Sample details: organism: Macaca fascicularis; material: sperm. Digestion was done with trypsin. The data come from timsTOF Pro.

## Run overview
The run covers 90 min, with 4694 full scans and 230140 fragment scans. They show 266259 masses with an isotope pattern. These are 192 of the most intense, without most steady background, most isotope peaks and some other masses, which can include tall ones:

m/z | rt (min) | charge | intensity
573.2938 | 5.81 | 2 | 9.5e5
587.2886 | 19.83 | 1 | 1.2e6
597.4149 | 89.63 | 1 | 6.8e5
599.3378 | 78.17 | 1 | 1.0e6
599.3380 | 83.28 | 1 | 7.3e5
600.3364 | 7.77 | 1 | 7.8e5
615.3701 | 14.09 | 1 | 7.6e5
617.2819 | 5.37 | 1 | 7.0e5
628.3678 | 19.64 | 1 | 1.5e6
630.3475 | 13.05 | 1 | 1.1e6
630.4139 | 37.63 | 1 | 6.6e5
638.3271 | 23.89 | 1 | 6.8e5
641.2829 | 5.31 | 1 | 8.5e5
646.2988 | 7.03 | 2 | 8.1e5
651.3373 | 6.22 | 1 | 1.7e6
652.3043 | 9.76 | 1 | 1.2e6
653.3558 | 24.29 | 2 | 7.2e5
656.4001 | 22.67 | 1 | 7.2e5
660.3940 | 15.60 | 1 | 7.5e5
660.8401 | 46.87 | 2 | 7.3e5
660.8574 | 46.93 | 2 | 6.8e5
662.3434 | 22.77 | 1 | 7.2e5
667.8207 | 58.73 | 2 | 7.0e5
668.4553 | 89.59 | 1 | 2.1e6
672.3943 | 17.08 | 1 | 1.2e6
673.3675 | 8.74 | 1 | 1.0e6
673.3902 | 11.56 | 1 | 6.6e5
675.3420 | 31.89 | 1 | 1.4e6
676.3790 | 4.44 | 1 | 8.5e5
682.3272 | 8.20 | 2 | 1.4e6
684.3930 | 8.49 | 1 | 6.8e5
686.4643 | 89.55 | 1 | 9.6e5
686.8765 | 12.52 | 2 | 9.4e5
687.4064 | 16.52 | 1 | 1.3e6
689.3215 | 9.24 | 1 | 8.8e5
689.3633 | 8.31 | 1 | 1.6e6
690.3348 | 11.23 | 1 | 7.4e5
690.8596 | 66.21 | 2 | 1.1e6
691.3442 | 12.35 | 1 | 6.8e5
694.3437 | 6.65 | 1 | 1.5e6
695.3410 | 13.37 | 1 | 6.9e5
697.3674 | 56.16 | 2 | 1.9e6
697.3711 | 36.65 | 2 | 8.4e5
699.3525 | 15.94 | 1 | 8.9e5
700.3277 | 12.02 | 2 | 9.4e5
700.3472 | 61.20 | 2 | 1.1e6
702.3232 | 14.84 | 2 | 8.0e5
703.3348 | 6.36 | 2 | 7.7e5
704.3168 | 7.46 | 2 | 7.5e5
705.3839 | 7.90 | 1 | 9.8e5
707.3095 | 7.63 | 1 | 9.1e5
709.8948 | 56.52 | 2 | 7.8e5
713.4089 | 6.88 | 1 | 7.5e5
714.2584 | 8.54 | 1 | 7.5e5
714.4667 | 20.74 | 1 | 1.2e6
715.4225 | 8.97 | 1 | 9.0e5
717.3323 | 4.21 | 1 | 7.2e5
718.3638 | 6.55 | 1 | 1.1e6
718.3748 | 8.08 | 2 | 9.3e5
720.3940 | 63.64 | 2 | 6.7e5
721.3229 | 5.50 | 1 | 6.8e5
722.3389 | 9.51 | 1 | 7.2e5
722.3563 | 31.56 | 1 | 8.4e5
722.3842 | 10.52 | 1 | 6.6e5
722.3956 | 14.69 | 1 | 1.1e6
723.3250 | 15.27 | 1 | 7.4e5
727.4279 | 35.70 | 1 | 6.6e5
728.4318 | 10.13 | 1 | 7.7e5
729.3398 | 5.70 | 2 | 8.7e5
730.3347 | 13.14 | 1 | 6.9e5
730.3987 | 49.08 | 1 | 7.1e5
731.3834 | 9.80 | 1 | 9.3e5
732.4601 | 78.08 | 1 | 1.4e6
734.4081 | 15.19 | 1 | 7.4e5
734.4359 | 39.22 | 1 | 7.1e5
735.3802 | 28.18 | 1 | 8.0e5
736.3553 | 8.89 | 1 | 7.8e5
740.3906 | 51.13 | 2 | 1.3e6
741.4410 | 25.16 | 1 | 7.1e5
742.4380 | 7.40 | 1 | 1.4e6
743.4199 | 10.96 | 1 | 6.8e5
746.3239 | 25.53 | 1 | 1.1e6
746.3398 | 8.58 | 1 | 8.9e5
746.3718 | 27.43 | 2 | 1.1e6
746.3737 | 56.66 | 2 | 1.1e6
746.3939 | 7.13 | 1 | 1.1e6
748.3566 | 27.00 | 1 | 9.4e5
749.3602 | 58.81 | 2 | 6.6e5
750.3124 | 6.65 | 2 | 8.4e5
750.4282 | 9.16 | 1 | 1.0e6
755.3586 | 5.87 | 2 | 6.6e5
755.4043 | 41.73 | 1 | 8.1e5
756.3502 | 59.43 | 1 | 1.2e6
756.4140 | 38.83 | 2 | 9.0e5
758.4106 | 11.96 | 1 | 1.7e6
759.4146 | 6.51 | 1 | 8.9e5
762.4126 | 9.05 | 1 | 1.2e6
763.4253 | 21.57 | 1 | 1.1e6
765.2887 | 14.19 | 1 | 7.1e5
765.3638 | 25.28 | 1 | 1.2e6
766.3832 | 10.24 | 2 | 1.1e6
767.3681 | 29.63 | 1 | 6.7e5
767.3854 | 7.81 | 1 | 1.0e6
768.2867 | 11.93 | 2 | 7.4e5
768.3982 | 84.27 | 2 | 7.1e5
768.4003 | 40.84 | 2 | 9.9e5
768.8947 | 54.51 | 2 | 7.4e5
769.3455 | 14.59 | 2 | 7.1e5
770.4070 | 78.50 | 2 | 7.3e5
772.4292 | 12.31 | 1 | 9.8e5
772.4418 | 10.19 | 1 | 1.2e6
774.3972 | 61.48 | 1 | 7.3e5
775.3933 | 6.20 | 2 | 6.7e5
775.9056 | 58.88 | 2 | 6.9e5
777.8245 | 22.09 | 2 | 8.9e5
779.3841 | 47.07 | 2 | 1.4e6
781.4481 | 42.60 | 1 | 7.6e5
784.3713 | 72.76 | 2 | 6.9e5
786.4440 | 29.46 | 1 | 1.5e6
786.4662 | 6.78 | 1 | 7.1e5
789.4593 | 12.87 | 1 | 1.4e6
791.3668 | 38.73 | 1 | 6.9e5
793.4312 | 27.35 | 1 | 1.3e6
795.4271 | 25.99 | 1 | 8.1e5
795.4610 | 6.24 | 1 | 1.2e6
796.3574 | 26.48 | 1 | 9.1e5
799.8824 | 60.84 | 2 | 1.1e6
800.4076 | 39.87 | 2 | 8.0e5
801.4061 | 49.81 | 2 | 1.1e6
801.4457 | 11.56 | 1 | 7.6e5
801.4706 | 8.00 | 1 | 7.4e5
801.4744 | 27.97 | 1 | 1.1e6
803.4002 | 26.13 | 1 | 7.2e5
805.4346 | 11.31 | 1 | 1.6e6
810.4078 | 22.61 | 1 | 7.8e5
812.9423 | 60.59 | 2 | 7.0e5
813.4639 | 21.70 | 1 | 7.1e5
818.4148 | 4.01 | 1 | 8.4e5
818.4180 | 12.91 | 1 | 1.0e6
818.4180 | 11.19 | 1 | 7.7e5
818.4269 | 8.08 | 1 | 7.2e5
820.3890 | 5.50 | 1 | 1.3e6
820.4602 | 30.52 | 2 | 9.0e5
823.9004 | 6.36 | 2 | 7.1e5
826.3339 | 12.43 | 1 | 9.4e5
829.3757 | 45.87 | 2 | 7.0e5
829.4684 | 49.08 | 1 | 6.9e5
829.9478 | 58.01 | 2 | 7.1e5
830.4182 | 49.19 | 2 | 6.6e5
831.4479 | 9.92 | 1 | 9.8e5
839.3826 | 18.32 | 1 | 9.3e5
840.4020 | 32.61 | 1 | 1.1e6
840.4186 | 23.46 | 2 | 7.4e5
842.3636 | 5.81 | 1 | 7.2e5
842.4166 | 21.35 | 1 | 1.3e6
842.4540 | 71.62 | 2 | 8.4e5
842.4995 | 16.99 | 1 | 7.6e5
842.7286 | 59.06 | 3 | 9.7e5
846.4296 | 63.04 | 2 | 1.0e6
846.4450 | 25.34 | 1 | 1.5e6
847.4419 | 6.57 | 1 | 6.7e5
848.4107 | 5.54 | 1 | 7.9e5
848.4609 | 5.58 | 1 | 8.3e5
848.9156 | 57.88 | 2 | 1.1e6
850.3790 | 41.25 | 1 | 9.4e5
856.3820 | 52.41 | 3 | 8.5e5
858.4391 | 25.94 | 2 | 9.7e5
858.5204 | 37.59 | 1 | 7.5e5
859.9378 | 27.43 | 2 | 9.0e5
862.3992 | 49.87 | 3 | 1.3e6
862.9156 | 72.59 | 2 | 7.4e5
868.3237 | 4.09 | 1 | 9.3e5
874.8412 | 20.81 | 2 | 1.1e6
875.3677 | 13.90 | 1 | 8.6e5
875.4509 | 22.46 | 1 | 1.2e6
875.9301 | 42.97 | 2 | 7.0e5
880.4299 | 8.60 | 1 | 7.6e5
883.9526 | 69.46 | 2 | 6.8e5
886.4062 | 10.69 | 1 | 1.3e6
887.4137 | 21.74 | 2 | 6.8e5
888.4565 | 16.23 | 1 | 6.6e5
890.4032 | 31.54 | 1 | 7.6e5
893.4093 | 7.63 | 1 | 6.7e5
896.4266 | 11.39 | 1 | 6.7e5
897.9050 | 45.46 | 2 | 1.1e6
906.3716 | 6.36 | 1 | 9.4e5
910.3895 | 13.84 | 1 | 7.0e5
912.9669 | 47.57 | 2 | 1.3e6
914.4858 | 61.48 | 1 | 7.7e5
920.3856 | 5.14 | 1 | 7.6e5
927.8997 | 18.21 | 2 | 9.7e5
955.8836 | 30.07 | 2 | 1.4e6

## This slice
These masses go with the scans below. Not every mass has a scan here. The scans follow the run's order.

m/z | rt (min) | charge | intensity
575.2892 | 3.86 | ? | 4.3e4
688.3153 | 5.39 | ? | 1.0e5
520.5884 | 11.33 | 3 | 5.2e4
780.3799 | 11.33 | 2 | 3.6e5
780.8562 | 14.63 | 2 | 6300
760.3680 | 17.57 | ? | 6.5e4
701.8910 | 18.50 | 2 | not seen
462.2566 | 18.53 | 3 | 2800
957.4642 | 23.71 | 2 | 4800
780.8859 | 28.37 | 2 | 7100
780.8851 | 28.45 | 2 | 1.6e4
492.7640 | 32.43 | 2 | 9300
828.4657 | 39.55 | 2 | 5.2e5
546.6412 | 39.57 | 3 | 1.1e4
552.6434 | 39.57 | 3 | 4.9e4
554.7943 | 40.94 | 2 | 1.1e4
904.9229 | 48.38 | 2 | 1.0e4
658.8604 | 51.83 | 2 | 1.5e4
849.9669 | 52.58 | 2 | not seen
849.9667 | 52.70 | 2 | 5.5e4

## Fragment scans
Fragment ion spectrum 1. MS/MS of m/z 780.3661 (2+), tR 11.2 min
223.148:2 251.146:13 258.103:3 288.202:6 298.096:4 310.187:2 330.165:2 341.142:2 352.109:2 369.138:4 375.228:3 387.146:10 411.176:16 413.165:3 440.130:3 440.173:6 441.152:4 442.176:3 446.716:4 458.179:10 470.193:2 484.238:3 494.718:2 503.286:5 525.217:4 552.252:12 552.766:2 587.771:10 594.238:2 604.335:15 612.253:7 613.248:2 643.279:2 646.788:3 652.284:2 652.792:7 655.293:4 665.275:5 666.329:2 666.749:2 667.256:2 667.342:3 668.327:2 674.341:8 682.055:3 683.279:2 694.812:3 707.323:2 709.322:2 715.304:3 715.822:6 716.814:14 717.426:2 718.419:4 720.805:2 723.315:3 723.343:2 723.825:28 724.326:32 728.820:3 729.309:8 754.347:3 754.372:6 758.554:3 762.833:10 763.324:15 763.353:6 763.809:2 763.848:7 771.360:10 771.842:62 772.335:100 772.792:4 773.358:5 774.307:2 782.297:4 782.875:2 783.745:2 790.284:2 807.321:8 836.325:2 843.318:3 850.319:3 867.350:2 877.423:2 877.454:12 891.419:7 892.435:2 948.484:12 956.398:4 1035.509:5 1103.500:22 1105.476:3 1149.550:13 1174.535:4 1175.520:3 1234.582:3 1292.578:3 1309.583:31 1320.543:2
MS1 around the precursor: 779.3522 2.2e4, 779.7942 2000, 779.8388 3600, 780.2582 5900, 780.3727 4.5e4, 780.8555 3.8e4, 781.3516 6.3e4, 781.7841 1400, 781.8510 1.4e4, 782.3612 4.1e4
Rank 1: LHC[+57.0215]NSAC[+57.0215]LTNTIR
Estimated probability: 99%
Annotation: 771.842: precursor-NH3(2+); 724.326: y12(2+) 13C; 1309.583: y11; 723.825: y12(2+); 411.176: b3; 604.335: y5; 1149.550: y10; 251.146: b2; 877.454: y7; 948.484: y8; 771.360: precursor-H2O(2+); 612.253: b5; 288.202: y2; 665.275: b6-H2O; 503.286: y4; 1035.509: y9; 525.217: b4; 655.293: y11(2+); 956.398: b8; 1292.578: y11-NH3; 843.318: b7; 715.304: y12-NH3(2+); 413.165: b7-H2O(2+); 646.788: y11-NH3(2+); 594.238: b5-H2O; 717.426: y6; 470.193: b8-NH3(2+); 683.279: b6

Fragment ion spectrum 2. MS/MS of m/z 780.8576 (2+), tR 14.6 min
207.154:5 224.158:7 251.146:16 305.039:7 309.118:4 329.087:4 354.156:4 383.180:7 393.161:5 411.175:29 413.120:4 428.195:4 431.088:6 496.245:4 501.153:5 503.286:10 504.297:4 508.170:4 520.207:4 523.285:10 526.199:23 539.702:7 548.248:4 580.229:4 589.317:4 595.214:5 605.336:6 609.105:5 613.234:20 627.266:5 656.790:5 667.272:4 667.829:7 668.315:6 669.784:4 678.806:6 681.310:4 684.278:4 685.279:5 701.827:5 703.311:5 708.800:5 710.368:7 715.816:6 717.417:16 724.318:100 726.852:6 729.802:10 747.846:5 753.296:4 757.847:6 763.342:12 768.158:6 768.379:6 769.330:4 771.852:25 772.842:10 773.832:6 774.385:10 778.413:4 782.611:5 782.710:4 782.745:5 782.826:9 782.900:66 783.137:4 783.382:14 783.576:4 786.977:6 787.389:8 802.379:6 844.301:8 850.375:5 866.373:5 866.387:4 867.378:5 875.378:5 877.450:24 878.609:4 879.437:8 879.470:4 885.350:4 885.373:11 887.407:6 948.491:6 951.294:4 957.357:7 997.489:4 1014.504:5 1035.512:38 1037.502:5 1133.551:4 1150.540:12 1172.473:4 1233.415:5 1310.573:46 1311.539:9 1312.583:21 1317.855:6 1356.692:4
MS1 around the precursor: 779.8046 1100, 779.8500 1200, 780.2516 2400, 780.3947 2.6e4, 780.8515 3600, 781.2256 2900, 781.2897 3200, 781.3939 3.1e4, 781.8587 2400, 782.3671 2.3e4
Against scan 1, this peptide measures about 0.98 Da heavier. Shared peaks include scan 1's b2, b3, y4, y6, y7, y8 and y9. Moved by the same mass: that scan's b4 to 526.199, b5 to 613.234, b6 to 684.278, b7 to 844.301, y10 to 1150.540.
Rank 1: LHC[+57.0215]N[+0.9840]SAC[+57.0215]LTNTIR
Estimated probability: 99%
Annotation: 724.318: y12(2+); 1310.573: y11; 1035.512: y9; 411.175: b3; 771.852: precursor-H2O(2+); 877.450: y7; 526.199: b4; 613.234: b5; 717.417: y6; 251.146: b2; 1150.540: y10; 503.286: y4; 844.301: b7; 383.180: a3; 715.816: y12-NH3(2+); 948.491: y8; 685.279: b12-NH3(2+); 393.161: b3-H2O; 595.214: b5-H2O; 1172.473: b10; 684.278: b6; 413.120: internal-HC[+57.0215]N[+0.9840]

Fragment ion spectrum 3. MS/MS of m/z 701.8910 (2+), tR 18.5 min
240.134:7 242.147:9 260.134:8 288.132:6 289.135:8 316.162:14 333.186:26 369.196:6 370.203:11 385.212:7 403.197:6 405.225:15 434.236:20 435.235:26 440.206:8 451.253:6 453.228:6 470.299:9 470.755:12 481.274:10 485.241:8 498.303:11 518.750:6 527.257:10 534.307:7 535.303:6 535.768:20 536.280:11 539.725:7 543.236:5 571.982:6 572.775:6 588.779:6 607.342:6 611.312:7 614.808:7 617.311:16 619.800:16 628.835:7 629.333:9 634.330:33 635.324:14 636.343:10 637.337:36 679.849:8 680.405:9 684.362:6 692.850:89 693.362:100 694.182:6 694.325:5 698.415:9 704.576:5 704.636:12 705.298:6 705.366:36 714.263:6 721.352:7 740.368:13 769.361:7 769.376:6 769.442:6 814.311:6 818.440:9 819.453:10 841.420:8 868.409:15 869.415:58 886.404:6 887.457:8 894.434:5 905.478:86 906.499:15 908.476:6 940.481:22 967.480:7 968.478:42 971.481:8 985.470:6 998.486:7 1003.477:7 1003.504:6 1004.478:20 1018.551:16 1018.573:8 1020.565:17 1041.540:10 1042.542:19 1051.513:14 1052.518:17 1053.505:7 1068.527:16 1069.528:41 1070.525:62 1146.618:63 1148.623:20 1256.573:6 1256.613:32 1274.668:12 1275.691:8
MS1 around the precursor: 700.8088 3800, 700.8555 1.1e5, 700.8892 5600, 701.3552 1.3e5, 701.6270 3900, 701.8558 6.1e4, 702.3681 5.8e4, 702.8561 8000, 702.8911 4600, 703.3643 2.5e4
Rank 1: KQQISLATQMVR
Estimated probability: 99%
Annotation: 905.478: y8; 1146.618: y10; 705.366: y6; 634.330: y5; 617.311: y5-NH3; 405.225: y3; 1274.668: y11; 370.203: internal-QQI; 498.303: b4; 481.274: b4-NH3; 698.415: b6; 818.440: y7; 680.405: b6-H2O; 629.333: y11-NH3(2+); 1018.573: y9; 887.457: y8-H2O; 385.212: b3; 628.835: y11-H2O(2+); 240.134: b2-NH3; 769.442: b7
Likely interfering peptide: ELRPNEEVTWK, 2+, precursor 700.85. Ions: 434.236: y3; 868.409: b7; 967.480: b8; 1068.527: b9

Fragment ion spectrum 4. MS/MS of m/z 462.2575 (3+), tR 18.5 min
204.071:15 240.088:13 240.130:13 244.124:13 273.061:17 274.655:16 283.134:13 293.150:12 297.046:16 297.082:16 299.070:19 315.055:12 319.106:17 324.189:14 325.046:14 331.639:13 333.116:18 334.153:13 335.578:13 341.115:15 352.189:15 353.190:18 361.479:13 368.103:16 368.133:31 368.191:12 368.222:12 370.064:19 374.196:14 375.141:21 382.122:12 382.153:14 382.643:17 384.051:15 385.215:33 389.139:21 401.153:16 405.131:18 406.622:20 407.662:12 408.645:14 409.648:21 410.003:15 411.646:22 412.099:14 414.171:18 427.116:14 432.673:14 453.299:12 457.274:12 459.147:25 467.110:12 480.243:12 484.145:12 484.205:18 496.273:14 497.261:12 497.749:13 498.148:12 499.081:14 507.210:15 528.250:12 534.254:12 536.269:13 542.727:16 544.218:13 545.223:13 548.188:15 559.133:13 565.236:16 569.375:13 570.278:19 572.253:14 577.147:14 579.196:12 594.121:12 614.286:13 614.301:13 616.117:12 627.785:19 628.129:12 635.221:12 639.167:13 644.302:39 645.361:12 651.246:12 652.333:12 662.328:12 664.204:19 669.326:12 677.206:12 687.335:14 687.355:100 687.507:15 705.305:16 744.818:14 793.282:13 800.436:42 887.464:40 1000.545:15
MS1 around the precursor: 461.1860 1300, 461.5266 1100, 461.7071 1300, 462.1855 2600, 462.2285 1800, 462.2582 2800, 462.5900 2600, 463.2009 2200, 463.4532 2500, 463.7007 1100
Rank 1: none found

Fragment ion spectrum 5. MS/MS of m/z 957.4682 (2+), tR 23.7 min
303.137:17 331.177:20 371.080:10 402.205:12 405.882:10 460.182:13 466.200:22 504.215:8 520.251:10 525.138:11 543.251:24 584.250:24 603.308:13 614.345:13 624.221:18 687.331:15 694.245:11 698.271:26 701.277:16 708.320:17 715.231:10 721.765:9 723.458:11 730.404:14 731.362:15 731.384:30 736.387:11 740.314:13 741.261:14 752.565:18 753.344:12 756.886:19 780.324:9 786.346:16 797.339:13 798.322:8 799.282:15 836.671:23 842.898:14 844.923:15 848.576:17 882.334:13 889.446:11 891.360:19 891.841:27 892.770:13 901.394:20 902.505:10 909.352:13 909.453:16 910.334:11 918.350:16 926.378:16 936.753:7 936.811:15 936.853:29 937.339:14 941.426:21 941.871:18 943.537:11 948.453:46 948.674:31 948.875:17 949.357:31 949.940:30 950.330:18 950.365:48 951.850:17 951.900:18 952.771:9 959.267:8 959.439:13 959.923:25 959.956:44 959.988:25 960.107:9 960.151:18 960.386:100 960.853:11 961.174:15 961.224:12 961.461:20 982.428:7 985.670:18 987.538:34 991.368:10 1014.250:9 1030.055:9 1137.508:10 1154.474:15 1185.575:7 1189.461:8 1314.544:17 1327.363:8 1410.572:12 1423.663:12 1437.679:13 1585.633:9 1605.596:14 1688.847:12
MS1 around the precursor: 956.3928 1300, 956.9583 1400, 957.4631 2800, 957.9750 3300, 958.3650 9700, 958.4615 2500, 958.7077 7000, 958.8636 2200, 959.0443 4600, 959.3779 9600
Rank 1: not identified

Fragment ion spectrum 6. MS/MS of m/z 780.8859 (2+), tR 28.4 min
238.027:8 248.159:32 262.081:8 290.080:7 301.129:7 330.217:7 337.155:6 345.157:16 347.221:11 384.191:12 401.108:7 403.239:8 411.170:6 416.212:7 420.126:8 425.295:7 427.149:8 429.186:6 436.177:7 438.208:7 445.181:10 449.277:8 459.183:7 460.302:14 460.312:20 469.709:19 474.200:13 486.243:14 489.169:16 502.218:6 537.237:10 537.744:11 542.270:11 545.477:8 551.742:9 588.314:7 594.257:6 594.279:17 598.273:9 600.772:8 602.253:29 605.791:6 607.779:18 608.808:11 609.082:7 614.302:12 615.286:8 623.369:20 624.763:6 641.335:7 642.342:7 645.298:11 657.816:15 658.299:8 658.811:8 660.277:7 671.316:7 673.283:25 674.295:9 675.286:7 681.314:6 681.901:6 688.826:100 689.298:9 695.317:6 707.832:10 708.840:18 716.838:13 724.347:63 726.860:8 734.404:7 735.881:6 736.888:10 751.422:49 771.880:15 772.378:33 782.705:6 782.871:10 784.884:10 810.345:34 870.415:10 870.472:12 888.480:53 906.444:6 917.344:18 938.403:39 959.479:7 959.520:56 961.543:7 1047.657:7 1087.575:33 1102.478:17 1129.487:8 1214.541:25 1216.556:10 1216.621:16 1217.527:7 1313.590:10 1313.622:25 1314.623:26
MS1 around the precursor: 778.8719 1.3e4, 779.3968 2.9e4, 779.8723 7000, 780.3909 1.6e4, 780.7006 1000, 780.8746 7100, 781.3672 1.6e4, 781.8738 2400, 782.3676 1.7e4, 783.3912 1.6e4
Rank 1: LAC[+57.0215]EQAHQYLVTK
Estimated probability: 99%
Annotation: 688.826: y11(2+); 724.347: y12(2+); 959.520: y8; 888.480: y7; 751.422: y6; 938.403: b8; 810.345: b7; 772.378: precursor-NH3(2+); 1087.575: y9; 248.159: y2; 602.253: b5; 1314.623: b11 13C; 1214.541: b10; 1313.622: b11; 673.283: b6; 623.369: y5; 460.312: y4; 469.709: b8(2+); 607.779: b10(2+); 345.157: b3; 489.169: internal-AC[+57.0215]EQ; 1216.621: y10; 771.880: precursor-H2O(2+); 474.200: b4; 870.472: y7-H2O; 608.808: y10(2+); 347.221: y3; 542.270: internal-HQYL; 645.298: a6; 707.832: b12(2+); 262.081: internal-C[+57.0215]E-CO; 734.404: y6-NH3; 290.080: internal-C[+57.0215]E; 429.186: internal-HQY

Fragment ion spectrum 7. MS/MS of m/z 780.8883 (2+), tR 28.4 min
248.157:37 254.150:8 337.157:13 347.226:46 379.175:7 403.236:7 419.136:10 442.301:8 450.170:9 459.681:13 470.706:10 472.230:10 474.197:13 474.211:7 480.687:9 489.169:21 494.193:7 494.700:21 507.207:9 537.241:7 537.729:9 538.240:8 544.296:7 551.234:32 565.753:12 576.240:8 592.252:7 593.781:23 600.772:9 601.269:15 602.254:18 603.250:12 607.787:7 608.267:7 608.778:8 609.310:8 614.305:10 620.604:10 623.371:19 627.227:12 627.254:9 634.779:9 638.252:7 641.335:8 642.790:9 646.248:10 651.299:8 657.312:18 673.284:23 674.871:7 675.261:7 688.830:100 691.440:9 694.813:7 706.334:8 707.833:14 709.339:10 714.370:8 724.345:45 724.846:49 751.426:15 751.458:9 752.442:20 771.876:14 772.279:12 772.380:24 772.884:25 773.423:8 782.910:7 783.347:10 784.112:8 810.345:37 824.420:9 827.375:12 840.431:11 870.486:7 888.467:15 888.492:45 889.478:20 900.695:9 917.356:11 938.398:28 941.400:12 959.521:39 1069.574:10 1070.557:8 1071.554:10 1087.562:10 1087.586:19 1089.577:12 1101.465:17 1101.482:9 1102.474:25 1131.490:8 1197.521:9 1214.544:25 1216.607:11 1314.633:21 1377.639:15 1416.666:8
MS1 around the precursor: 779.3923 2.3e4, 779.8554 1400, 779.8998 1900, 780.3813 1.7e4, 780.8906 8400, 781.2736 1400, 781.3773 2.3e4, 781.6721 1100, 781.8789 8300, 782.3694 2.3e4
Same precursor as scan 6 and at about the same time. The peaks in common include scan 6's y5, y6, y7, y8, y9, y10, y11(2+) and y12(2+).
Rank 1: LAC[+57.0215]EQAHQYLVTK
Estimated probability: 99%
Annotation: 688.830: y11(2+); 724.846: y12(2+) 13C; 347.226: y3; 724.345: y12(2+); 888.492: y7; 959.521: y8; 810.345: b7; 248.157: y2; 551.234: b9(2+); 938.398: b8; 1214.544: b10; 772.884: precursor-NH3(2+) 13C; 772.380: precursor-NH3(2+); 673.284: b6; 489.169: internal-AC[+57.0215]EQ; 1087.586: y9; 623.371: y5; 602.254: b5; 657.312: b11(2+); 751.426: y6; 771.876: precursor-H2O(2+); 707.833: b12(2+); 474.197: b4; 337.157: internal-QAH; 1216.607: y10; 1071.554: y9-NH3 13C; 1069.574: y9-H2O; 1101.482: b9; 1197.521: b10-NH3; 442.301: y4-H2O; 1070.557: y9-NH3; 607.787: b10(2+); 870.486: y7-H2O; 544.296: y9(2+)

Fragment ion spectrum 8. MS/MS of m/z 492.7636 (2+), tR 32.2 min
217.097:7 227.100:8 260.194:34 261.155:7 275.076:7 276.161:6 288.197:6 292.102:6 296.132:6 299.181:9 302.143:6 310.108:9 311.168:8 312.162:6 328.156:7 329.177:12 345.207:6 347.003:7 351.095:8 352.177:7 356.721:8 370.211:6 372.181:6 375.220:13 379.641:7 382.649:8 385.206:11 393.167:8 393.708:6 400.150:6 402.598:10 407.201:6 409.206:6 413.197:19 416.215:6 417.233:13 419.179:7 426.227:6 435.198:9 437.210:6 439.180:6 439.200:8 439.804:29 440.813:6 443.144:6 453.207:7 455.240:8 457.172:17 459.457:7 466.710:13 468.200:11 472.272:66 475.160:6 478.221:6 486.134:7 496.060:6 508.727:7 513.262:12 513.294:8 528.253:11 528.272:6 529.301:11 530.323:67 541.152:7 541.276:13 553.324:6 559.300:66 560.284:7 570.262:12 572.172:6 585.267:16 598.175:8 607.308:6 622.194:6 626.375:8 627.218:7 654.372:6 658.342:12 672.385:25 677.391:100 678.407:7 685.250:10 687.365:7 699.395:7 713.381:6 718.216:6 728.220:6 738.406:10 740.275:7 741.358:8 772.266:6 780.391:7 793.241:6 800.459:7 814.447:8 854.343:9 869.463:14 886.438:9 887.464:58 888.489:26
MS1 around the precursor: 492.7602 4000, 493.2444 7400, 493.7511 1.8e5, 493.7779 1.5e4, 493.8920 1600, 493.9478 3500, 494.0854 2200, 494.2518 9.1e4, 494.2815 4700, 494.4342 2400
Rank 1: PSQLSPDLK
Estimated probability: 99%
Annotation: 472.272: y4; 559.300: y5; 887.464: y8; 260.194: y2; 672.385: y6; 413.197: internal-LSPD; 869.463: y8-H2O; 375.220: y3; 513.262: b5; 329.177: internal-SQL; 455.240: y4-NH3; 311.168: internal-SQL-H2O; 426.227: b4; 654.372: y6-H2O; 409.206: b4-NH3

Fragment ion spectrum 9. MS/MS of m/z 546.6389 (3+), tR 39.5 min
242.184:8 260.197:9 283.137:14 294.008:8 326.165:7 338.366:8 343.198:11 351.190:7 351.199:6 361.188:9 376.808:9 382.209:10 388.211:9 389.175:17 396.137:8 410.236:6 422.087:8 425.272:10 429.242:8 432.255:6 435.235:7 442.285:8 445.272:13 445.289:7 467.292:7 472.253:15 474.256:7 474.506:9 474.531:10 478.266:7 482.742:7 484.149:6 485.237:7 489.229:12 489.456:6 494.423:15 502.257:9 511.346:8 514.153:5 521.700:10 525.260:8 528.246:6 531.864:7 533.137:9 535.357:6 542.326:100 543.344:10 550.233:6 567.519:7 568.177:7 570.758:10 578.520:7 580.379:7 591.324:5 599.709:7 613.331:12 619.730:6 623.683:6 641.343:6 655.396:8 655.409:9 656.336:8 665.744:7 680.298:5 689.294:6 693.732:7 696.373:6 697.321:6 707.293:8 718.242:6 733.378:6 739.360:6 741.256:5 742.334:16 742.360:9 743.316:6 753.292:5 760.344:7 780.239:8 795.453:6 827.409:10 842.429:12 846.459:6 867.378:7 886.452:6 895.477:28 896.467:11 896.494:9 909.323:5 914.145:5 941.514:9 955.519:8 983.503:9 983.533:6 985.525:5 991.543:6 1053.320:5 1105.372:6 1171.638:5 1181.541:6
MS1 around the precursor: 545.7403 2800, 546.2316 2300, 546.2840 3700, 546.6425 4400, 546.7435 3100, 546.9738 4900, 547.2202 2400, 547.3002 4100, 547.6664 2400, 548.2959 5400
Rank 1: LKPQYLE[-18.0106]ELPGQLK
Estimated probability: 45%
Other contenders: LKPQYLEE[-18.0106]LPGQLK, probability 45%
The peaks do not settle the modification site.
Annotation for the first candidate: 542.326: y5; 895.477: y8; 742.334: internal-PQYLE[-18.0106]E; 283.137: internal-PGQ; 445.272: y4; 613.331: b5-NH3; 260.197: y2; 655.409: y6; 955.519: a8; 242.184: b2; 467.292: b4; 991.543: y9-NH3; 641.343: y11-H2O(2+); 983.533: b8; 1171.638: y10

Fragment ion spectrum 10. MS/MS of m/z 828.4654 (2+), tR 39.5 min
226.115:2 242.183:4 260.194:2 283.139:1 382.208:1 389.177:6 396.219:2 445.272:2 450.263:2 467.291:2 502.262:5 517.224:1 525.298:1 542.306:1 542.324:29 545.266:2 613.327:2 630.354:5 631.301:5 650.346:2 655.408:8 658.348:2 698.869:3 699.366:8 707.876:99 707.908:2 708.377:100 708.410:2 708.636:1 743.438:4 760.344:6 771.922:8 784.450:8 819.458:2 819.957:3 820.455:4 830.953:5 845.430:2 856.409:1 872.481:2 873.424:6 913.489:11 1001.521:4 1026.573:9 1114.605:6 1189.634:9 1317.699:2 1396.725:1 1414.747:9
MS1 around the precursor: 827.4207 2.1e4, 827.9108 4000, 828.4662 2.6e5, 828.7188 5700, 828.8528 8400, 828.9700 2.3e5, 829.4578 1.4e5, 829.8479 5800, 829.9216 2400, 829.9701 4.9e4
Rank 1: LKPQYLEELPGQLK
Estimated probability: 99%
Annotation: 708.377: y12(2+) 13C; 707.876: y12(2+); 542.324: y5; 913.489: y8; 1414.747: y12; 1189.634: y10; 1026.573: y9; 699.366: y12-NH3(2+); 655.408: y6; 771.922: y13(2+); 784.450: y7; 760.344: internal-PQYLEE; 389.177: internal-PQY; 1114.605: b9; 502.262: internal-PQYL; 630.354: b5; 631.301: internal-PQYLE; 743.438: b6; 1001.521: b8; 242.183: b2; 820.455: precursor-NH3(2+) 13C; 819.957: precursor-NH3(2+); 698.869: b12(2+); 260.194: y2; 613.327: b5-NH3; 226.115: internal-PQ; 872.481: b7; 819.458: precursor-H2O(2+); 396.219: internal-LPGQ; 445.272: y4; 467.291: b4; 1317.699: y11; 450.263: b4-NH3; 650.346: y11-H2O(2+); 283.139: internal-PGQ; 525.298: y5-NH3; 1396.725: b12

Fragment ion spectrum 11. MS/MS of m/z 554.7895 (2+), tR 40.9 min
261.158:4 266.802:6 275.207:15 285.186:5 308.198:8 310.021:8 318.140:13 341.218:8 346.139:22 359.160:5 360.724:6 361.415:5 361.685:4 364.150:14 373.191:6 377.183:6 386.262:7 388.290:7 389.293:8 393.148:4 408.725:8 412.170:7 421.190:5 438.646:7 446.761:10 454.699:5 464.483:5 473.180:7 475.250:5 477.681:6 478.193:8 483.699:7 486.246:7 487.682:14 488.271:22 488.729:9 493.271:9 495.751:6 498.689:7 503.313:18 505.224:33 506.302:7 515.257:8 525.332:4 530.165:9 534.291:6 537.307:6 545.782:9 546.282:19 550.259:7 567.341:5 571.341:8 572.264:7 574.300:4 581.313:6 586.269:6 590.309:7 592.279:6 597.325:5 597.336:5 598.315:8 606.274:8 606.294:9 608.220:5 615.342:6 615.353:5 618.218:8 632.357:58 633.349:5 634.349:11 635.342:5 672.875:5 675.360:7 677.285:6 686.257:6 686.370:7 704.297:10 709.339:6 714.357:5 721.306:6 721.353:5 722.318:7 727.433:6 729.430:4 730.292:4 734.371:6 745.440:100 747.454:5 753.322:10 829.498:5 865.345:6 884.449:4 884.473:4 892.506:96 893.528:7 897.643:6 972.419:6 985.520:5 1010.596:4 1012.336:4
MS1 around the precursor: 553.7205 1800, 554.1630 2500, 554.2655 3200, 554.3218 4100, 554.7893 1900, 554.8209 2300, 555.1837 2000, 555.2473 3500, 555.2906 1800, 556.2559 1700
Rank 1: DTFLEDIKK
Estimated probability: 99%
Annotation: 745.440: y6; 892.506: y7; 632.357: y5; 505.224: internal-FLED; 488.271: y8-H2O(2+); 346.139: b3-H2O; 546.282: precursor-NH3(2+); 503.313: y4; 275.207: y2; 364.150: b3; 446.761: y7(2+); 545.782: precursor-H2O(2+); 606.274: b5; 388.290: y3; 615.342: y5-NH3; 727.433: y6-H2O; 721.306: b6; 261.158: internal-FL

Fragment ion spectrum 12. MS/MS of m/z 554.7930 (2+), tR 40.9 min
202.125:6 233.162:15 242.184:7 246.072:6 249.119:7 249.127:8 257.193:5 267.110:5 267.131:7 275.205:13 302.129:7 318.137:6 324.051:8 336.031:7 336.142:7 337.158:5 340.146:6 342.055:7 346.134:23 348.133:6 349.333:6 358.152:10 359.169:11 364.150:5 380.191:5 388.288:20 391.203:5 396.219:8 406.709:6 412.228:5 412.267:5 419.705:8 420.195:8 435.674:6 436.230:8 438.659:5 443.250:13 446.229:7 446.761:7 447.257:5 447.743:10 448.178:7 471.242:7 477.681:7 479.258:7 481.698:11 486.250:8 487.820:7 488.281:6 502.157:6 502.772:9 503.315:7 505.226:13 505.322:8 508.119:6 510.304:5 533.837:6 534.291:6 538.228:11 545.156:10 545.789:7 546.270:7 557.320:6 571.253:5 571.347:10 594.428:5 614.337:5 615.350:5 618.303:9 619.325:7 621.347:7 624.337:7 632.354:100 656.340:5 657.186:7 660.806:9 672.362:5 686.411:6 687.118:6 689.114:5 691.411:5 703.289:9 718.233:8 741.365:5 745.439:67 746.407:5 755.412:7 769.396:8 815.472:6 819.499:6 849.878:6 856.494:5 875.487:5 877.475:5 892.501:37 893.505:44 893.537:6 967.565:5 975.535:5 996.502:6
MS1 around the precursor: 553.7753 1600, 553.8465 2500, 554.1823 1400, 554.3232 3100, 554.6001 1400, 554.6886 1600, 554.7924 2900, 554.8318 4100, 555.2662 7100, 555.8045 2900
Same precursor as scan 11 and at about the same time. The peaks in common include scan 11's b3, y2, y3, y4, y5, y6, y7 and y7(2+).
Rank 1: DTFLEDIKK
Estimated probability: 99%
Annotation: 632.354: y5; 745.439: y6; 892.501: y7; 346.134: b3-H2O; 388.288: y3; 505.226: internal-FLED; 275.205: y2; 703.289: b6-H2O; 486.250: internal-EDIK; 471.242: internal-LEDI; 503.315: y4; 545.789: precursor-H2O(2+); 446.761: y7(2+); 488.281: y8-H2O(2+); 364.150: b3; 257.193: y2-H2O; 614.337: y5-H2O; 875.487: y7-NH3; 975.535: y8-H2O

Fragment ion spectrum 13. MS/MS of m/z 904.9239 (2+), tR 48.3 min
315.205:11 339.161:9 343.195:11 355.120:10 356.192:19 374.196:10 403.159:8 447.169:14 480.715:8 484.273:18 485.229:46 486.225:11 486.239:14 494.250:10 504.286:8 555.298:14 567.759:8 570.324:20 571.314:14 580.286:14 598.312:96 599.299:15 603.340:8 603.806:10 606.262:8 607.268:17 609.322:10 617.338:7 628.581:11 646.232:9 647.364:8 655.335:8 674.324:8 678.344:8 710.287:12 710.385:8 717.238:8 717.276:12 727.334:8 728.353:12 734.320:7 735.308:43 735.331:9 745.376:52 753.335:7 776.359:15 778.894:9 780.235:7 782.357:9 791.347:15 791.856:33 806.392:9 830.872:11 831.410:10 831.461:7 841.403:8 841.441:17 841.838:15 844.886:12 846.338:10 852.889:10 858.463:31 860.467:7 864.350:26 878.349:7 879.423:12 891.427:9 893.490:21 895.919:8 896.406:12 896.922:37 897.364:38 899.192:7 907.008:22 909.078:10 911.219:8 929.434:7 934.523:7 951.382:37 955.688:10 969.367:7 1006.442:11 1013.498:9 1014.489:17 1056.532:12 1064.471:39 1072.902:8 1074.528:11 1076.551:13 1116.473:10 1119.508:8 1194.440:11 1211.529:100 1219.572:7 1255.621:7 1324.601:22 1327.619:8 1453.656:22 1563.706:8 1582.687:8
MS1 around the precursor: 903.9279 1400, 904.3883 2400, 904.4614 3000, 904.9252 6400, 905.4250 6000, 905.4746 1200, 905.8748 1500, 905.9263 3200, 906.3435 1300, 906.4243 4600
Rank 1: NLQEIFLSEEENESK
Estimated probability: 99%
Annotation: 1211.529: y10; 598.312: b5; 745.376: b6; 485.229: b4; 735.308: y6; 1064.471: y9; 951.382: y8; 858.463: b7; 864.350: y7; 1453.656: y12; 1324.601: y11; 356.192: b3; 484.273: internal-LQEI; 841.441: b7-NH3; 791.347: y13(2+); 728.353: b6-NH3; 1056.532: b9-H2O; 896.406: precursor-NH3(2+); 1074.528: b9; 846.338: y7-H2O; 339.161: b3-NH3; 782.357: y13-H2O(2+); 1563.706: y13-H2O; 727.334: y12(2+); 606.262: y5; 895.919: precursor-H2O(2+)

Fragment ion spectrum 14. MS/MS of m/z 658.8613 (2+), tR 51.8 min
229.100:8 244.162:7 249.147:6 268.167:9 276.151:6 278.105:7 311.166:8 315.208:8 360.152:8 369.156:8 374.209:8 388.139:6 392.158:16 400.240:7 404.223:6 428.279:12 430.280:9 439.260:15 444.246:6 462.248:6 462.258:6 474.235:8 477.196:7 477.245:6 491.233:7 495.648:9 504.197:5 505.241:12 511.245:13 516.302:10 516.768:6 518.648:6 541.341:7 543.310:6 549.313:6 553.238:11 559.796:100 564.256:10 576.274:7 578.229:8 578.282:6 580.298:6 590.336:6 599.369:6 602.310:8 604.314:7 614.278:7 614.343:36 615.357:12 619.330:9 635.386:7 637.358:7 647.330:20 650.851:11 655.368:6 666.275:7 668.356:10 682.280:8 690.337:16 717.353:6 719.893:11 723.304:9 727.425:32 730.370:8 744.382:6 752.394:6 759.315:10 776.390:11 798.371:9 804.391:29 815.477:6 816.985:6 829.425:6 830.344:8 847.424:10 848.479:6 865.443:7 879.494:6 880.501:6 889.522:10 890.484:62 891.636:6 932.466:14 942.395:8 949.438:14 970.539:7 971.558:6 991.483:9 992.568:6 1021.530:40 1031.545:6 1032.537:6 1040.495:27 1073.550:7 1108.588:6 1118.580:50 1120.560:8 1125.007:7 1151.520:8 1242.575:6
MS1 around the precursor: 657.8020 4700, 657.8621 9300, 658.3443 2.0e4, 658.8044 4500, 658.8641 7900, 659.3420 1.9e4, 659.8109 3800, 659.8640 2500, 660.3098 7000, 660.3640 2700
Rank 1: VVPMYLGELAPK
Estimated probability: 99%
Annotation: 559.796: y10(2+); 890.484: y8; 1118.580: y10; 1021.530: y9; 614.343: y6; 727.425: y7; 392.158: internal-PMY; 505.241: internal-PMYL; 428.279: y4; 1073.550: b10; 244.162: y2

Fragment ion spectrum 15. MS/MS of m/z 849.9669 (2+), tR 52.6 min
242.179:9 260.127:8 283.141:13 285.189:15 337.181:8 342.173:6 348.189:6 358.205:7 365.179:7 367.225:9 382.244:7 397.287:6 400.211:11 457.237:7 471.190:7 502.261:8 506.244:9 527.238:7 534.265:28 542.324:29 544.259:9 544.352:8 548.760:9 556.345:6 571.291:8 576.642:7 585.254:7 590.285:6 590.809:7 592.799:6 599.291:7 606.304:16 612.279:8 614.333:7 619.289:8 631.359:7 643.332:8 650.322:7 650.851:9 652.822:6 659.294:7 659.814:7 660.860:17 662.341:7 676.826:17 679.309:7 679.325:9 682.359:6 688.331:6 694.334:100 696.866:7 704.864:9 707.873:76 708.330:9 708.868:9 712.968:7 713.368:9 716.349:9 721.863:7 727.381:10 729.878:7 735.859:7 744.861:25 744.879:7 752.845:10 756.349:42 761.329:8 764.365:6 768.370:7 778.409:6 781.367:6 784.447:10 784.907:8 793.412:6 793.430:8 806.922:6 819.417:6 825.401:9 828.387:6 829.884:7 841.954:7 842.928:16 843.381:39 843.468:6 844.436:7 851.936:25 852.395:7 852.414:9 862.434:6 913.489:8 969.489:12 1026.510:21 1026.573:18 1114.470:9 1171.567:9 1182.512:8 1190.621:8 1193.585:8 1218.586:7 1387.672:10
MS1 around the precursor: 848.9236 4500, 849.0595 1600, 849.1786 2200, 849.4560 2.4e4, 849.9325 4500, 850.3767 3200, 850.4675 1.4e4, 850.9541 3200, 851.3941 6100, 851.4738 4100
Against scan 10, this peptide measures about 43.00 Da heavier. The peaks in common include that scan's y5, y7, y8, y9 and y12(2+). Moved by the same mass, divided by the ion's charge: scan 10's b2 to 285.189, y13(2+) to 793.430.
Rank 1: LK[+43.0058]PQYLEELPGQLK
Estimated probability: 90%
Annotation: 707.873: y12(2+); 542.324: y5; 1026.510: b8-H2O; 1026.573: y9; 285.189: b2; 784.447: y7; 913.489: y8; 784.907: y13-NH3(2+); 793.430: y13(2+); 382.244: b3

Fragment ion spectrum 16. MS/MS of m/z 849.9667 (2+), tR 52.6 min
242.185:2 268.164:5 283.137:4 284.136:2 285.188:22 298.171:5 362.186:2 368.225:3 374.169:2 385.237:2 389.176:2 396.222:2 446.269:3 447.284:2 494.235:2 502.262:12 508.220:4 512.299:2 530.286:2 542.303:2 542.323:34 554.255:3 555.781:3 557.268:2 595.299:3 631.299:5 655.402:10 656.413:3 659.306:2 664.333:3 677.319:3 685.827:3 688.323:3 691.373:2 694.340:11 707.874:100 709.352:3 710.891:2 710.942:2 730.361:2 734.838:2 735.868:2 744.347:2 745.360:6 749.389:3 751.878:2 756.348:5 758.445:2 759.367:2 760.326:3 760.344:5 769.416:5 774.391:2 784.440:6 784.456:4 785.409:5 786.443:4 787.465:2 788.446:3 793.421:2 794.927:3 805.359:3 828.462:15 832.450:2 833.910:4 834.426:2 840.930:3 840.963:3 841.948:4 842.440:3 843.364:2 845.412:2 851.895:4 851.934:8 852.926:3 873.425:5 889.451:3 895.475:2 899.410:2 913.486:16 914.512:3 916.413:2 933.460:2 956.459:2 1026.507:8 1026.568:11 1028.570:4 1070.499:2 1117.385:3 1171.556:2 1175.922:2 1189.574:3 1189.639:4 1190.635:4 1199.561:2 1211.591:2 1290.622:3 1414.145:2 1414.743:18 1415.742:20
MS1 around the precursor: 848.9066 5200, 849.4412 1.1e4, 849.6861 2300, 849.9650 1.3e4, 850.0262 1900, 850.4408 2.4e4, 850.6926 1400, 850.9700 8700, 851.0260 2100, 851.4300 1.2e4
The same precursor as scan 15 and at about the same time. The peaks in common include that scan's b2, y5, y7, y8, y9, y12(2+) and y13(2+).
Rank 1: LK[+43.0058]PQYLEELPGQLK
Estimated probability: 90%
Annotation: 707.874: y12(2+); 542.323: y5; 285.188: b2; 1415.742: y12 13C; 1414.743: y12; 913.486: y8; 502.262: internal-PQYL; 1026.568: y9; 655.402: y6; 1026.507: b8-H2O; 268.164: b2-NH3; 631.299: internal-PQYLE; 760.344: internal-PQYLEE; 769.416: b6-NH3; 1190.635: y10 13C; 784.456: y7; 283.137: internal-PGQ; 1189.639: y10; 786.443: b6; 840.963: precursor-H2O(2+); 389.176: internal-PQY; 793.421: y13(2+); 758.445: a6; 242.185: y2-H2O; 895.475: y8-H2O

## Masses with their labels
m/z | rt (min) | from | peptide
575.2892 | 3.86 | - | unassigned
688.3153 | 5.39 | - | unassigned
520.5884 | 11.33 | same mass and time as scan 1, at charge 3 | LHC[+57.0215]NSAC[+57.0215]LTNTIR
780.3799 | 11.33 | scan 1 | LHC[+57.0215]NSAC[+57.0215]LTNTIR
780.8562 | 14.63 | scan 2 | LHC[+57.0215]N[+0.9840]SAC[+57.0215]LTNTIR
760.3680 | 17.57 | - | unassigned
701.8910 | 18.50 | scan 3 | KQQISLATQMVR
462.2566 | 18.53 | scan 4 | unassigned
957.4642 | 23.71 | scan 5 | unassigned
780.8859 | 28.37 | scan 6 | LAC[+57.0215]EQAHQYLVTK
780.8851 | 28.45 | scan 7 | LAC[+57.0215]EQAHQYLVTK
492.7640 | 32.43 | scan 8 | PSQLSPDLK
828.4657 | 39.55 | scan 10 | LKPQYLEELPGQLK
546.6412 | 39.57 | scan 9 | LKPQYLE[-18.0106]ELPGQLK (site uncertain)
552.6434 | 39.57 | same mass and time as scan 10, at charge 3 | LKPQYLEELPGQLK
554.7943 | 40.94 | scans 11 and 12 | DTFLEDIKK
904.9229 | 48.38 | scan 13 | NLQEIFLSEEENESK
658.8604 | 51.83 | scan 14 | VVPMYLGELAPK
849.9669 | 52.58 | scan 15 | LK[+43.0058]PQYLEELPGQLK
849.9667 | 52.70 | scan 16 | LK[+43.0058]PQYLEELPGQLK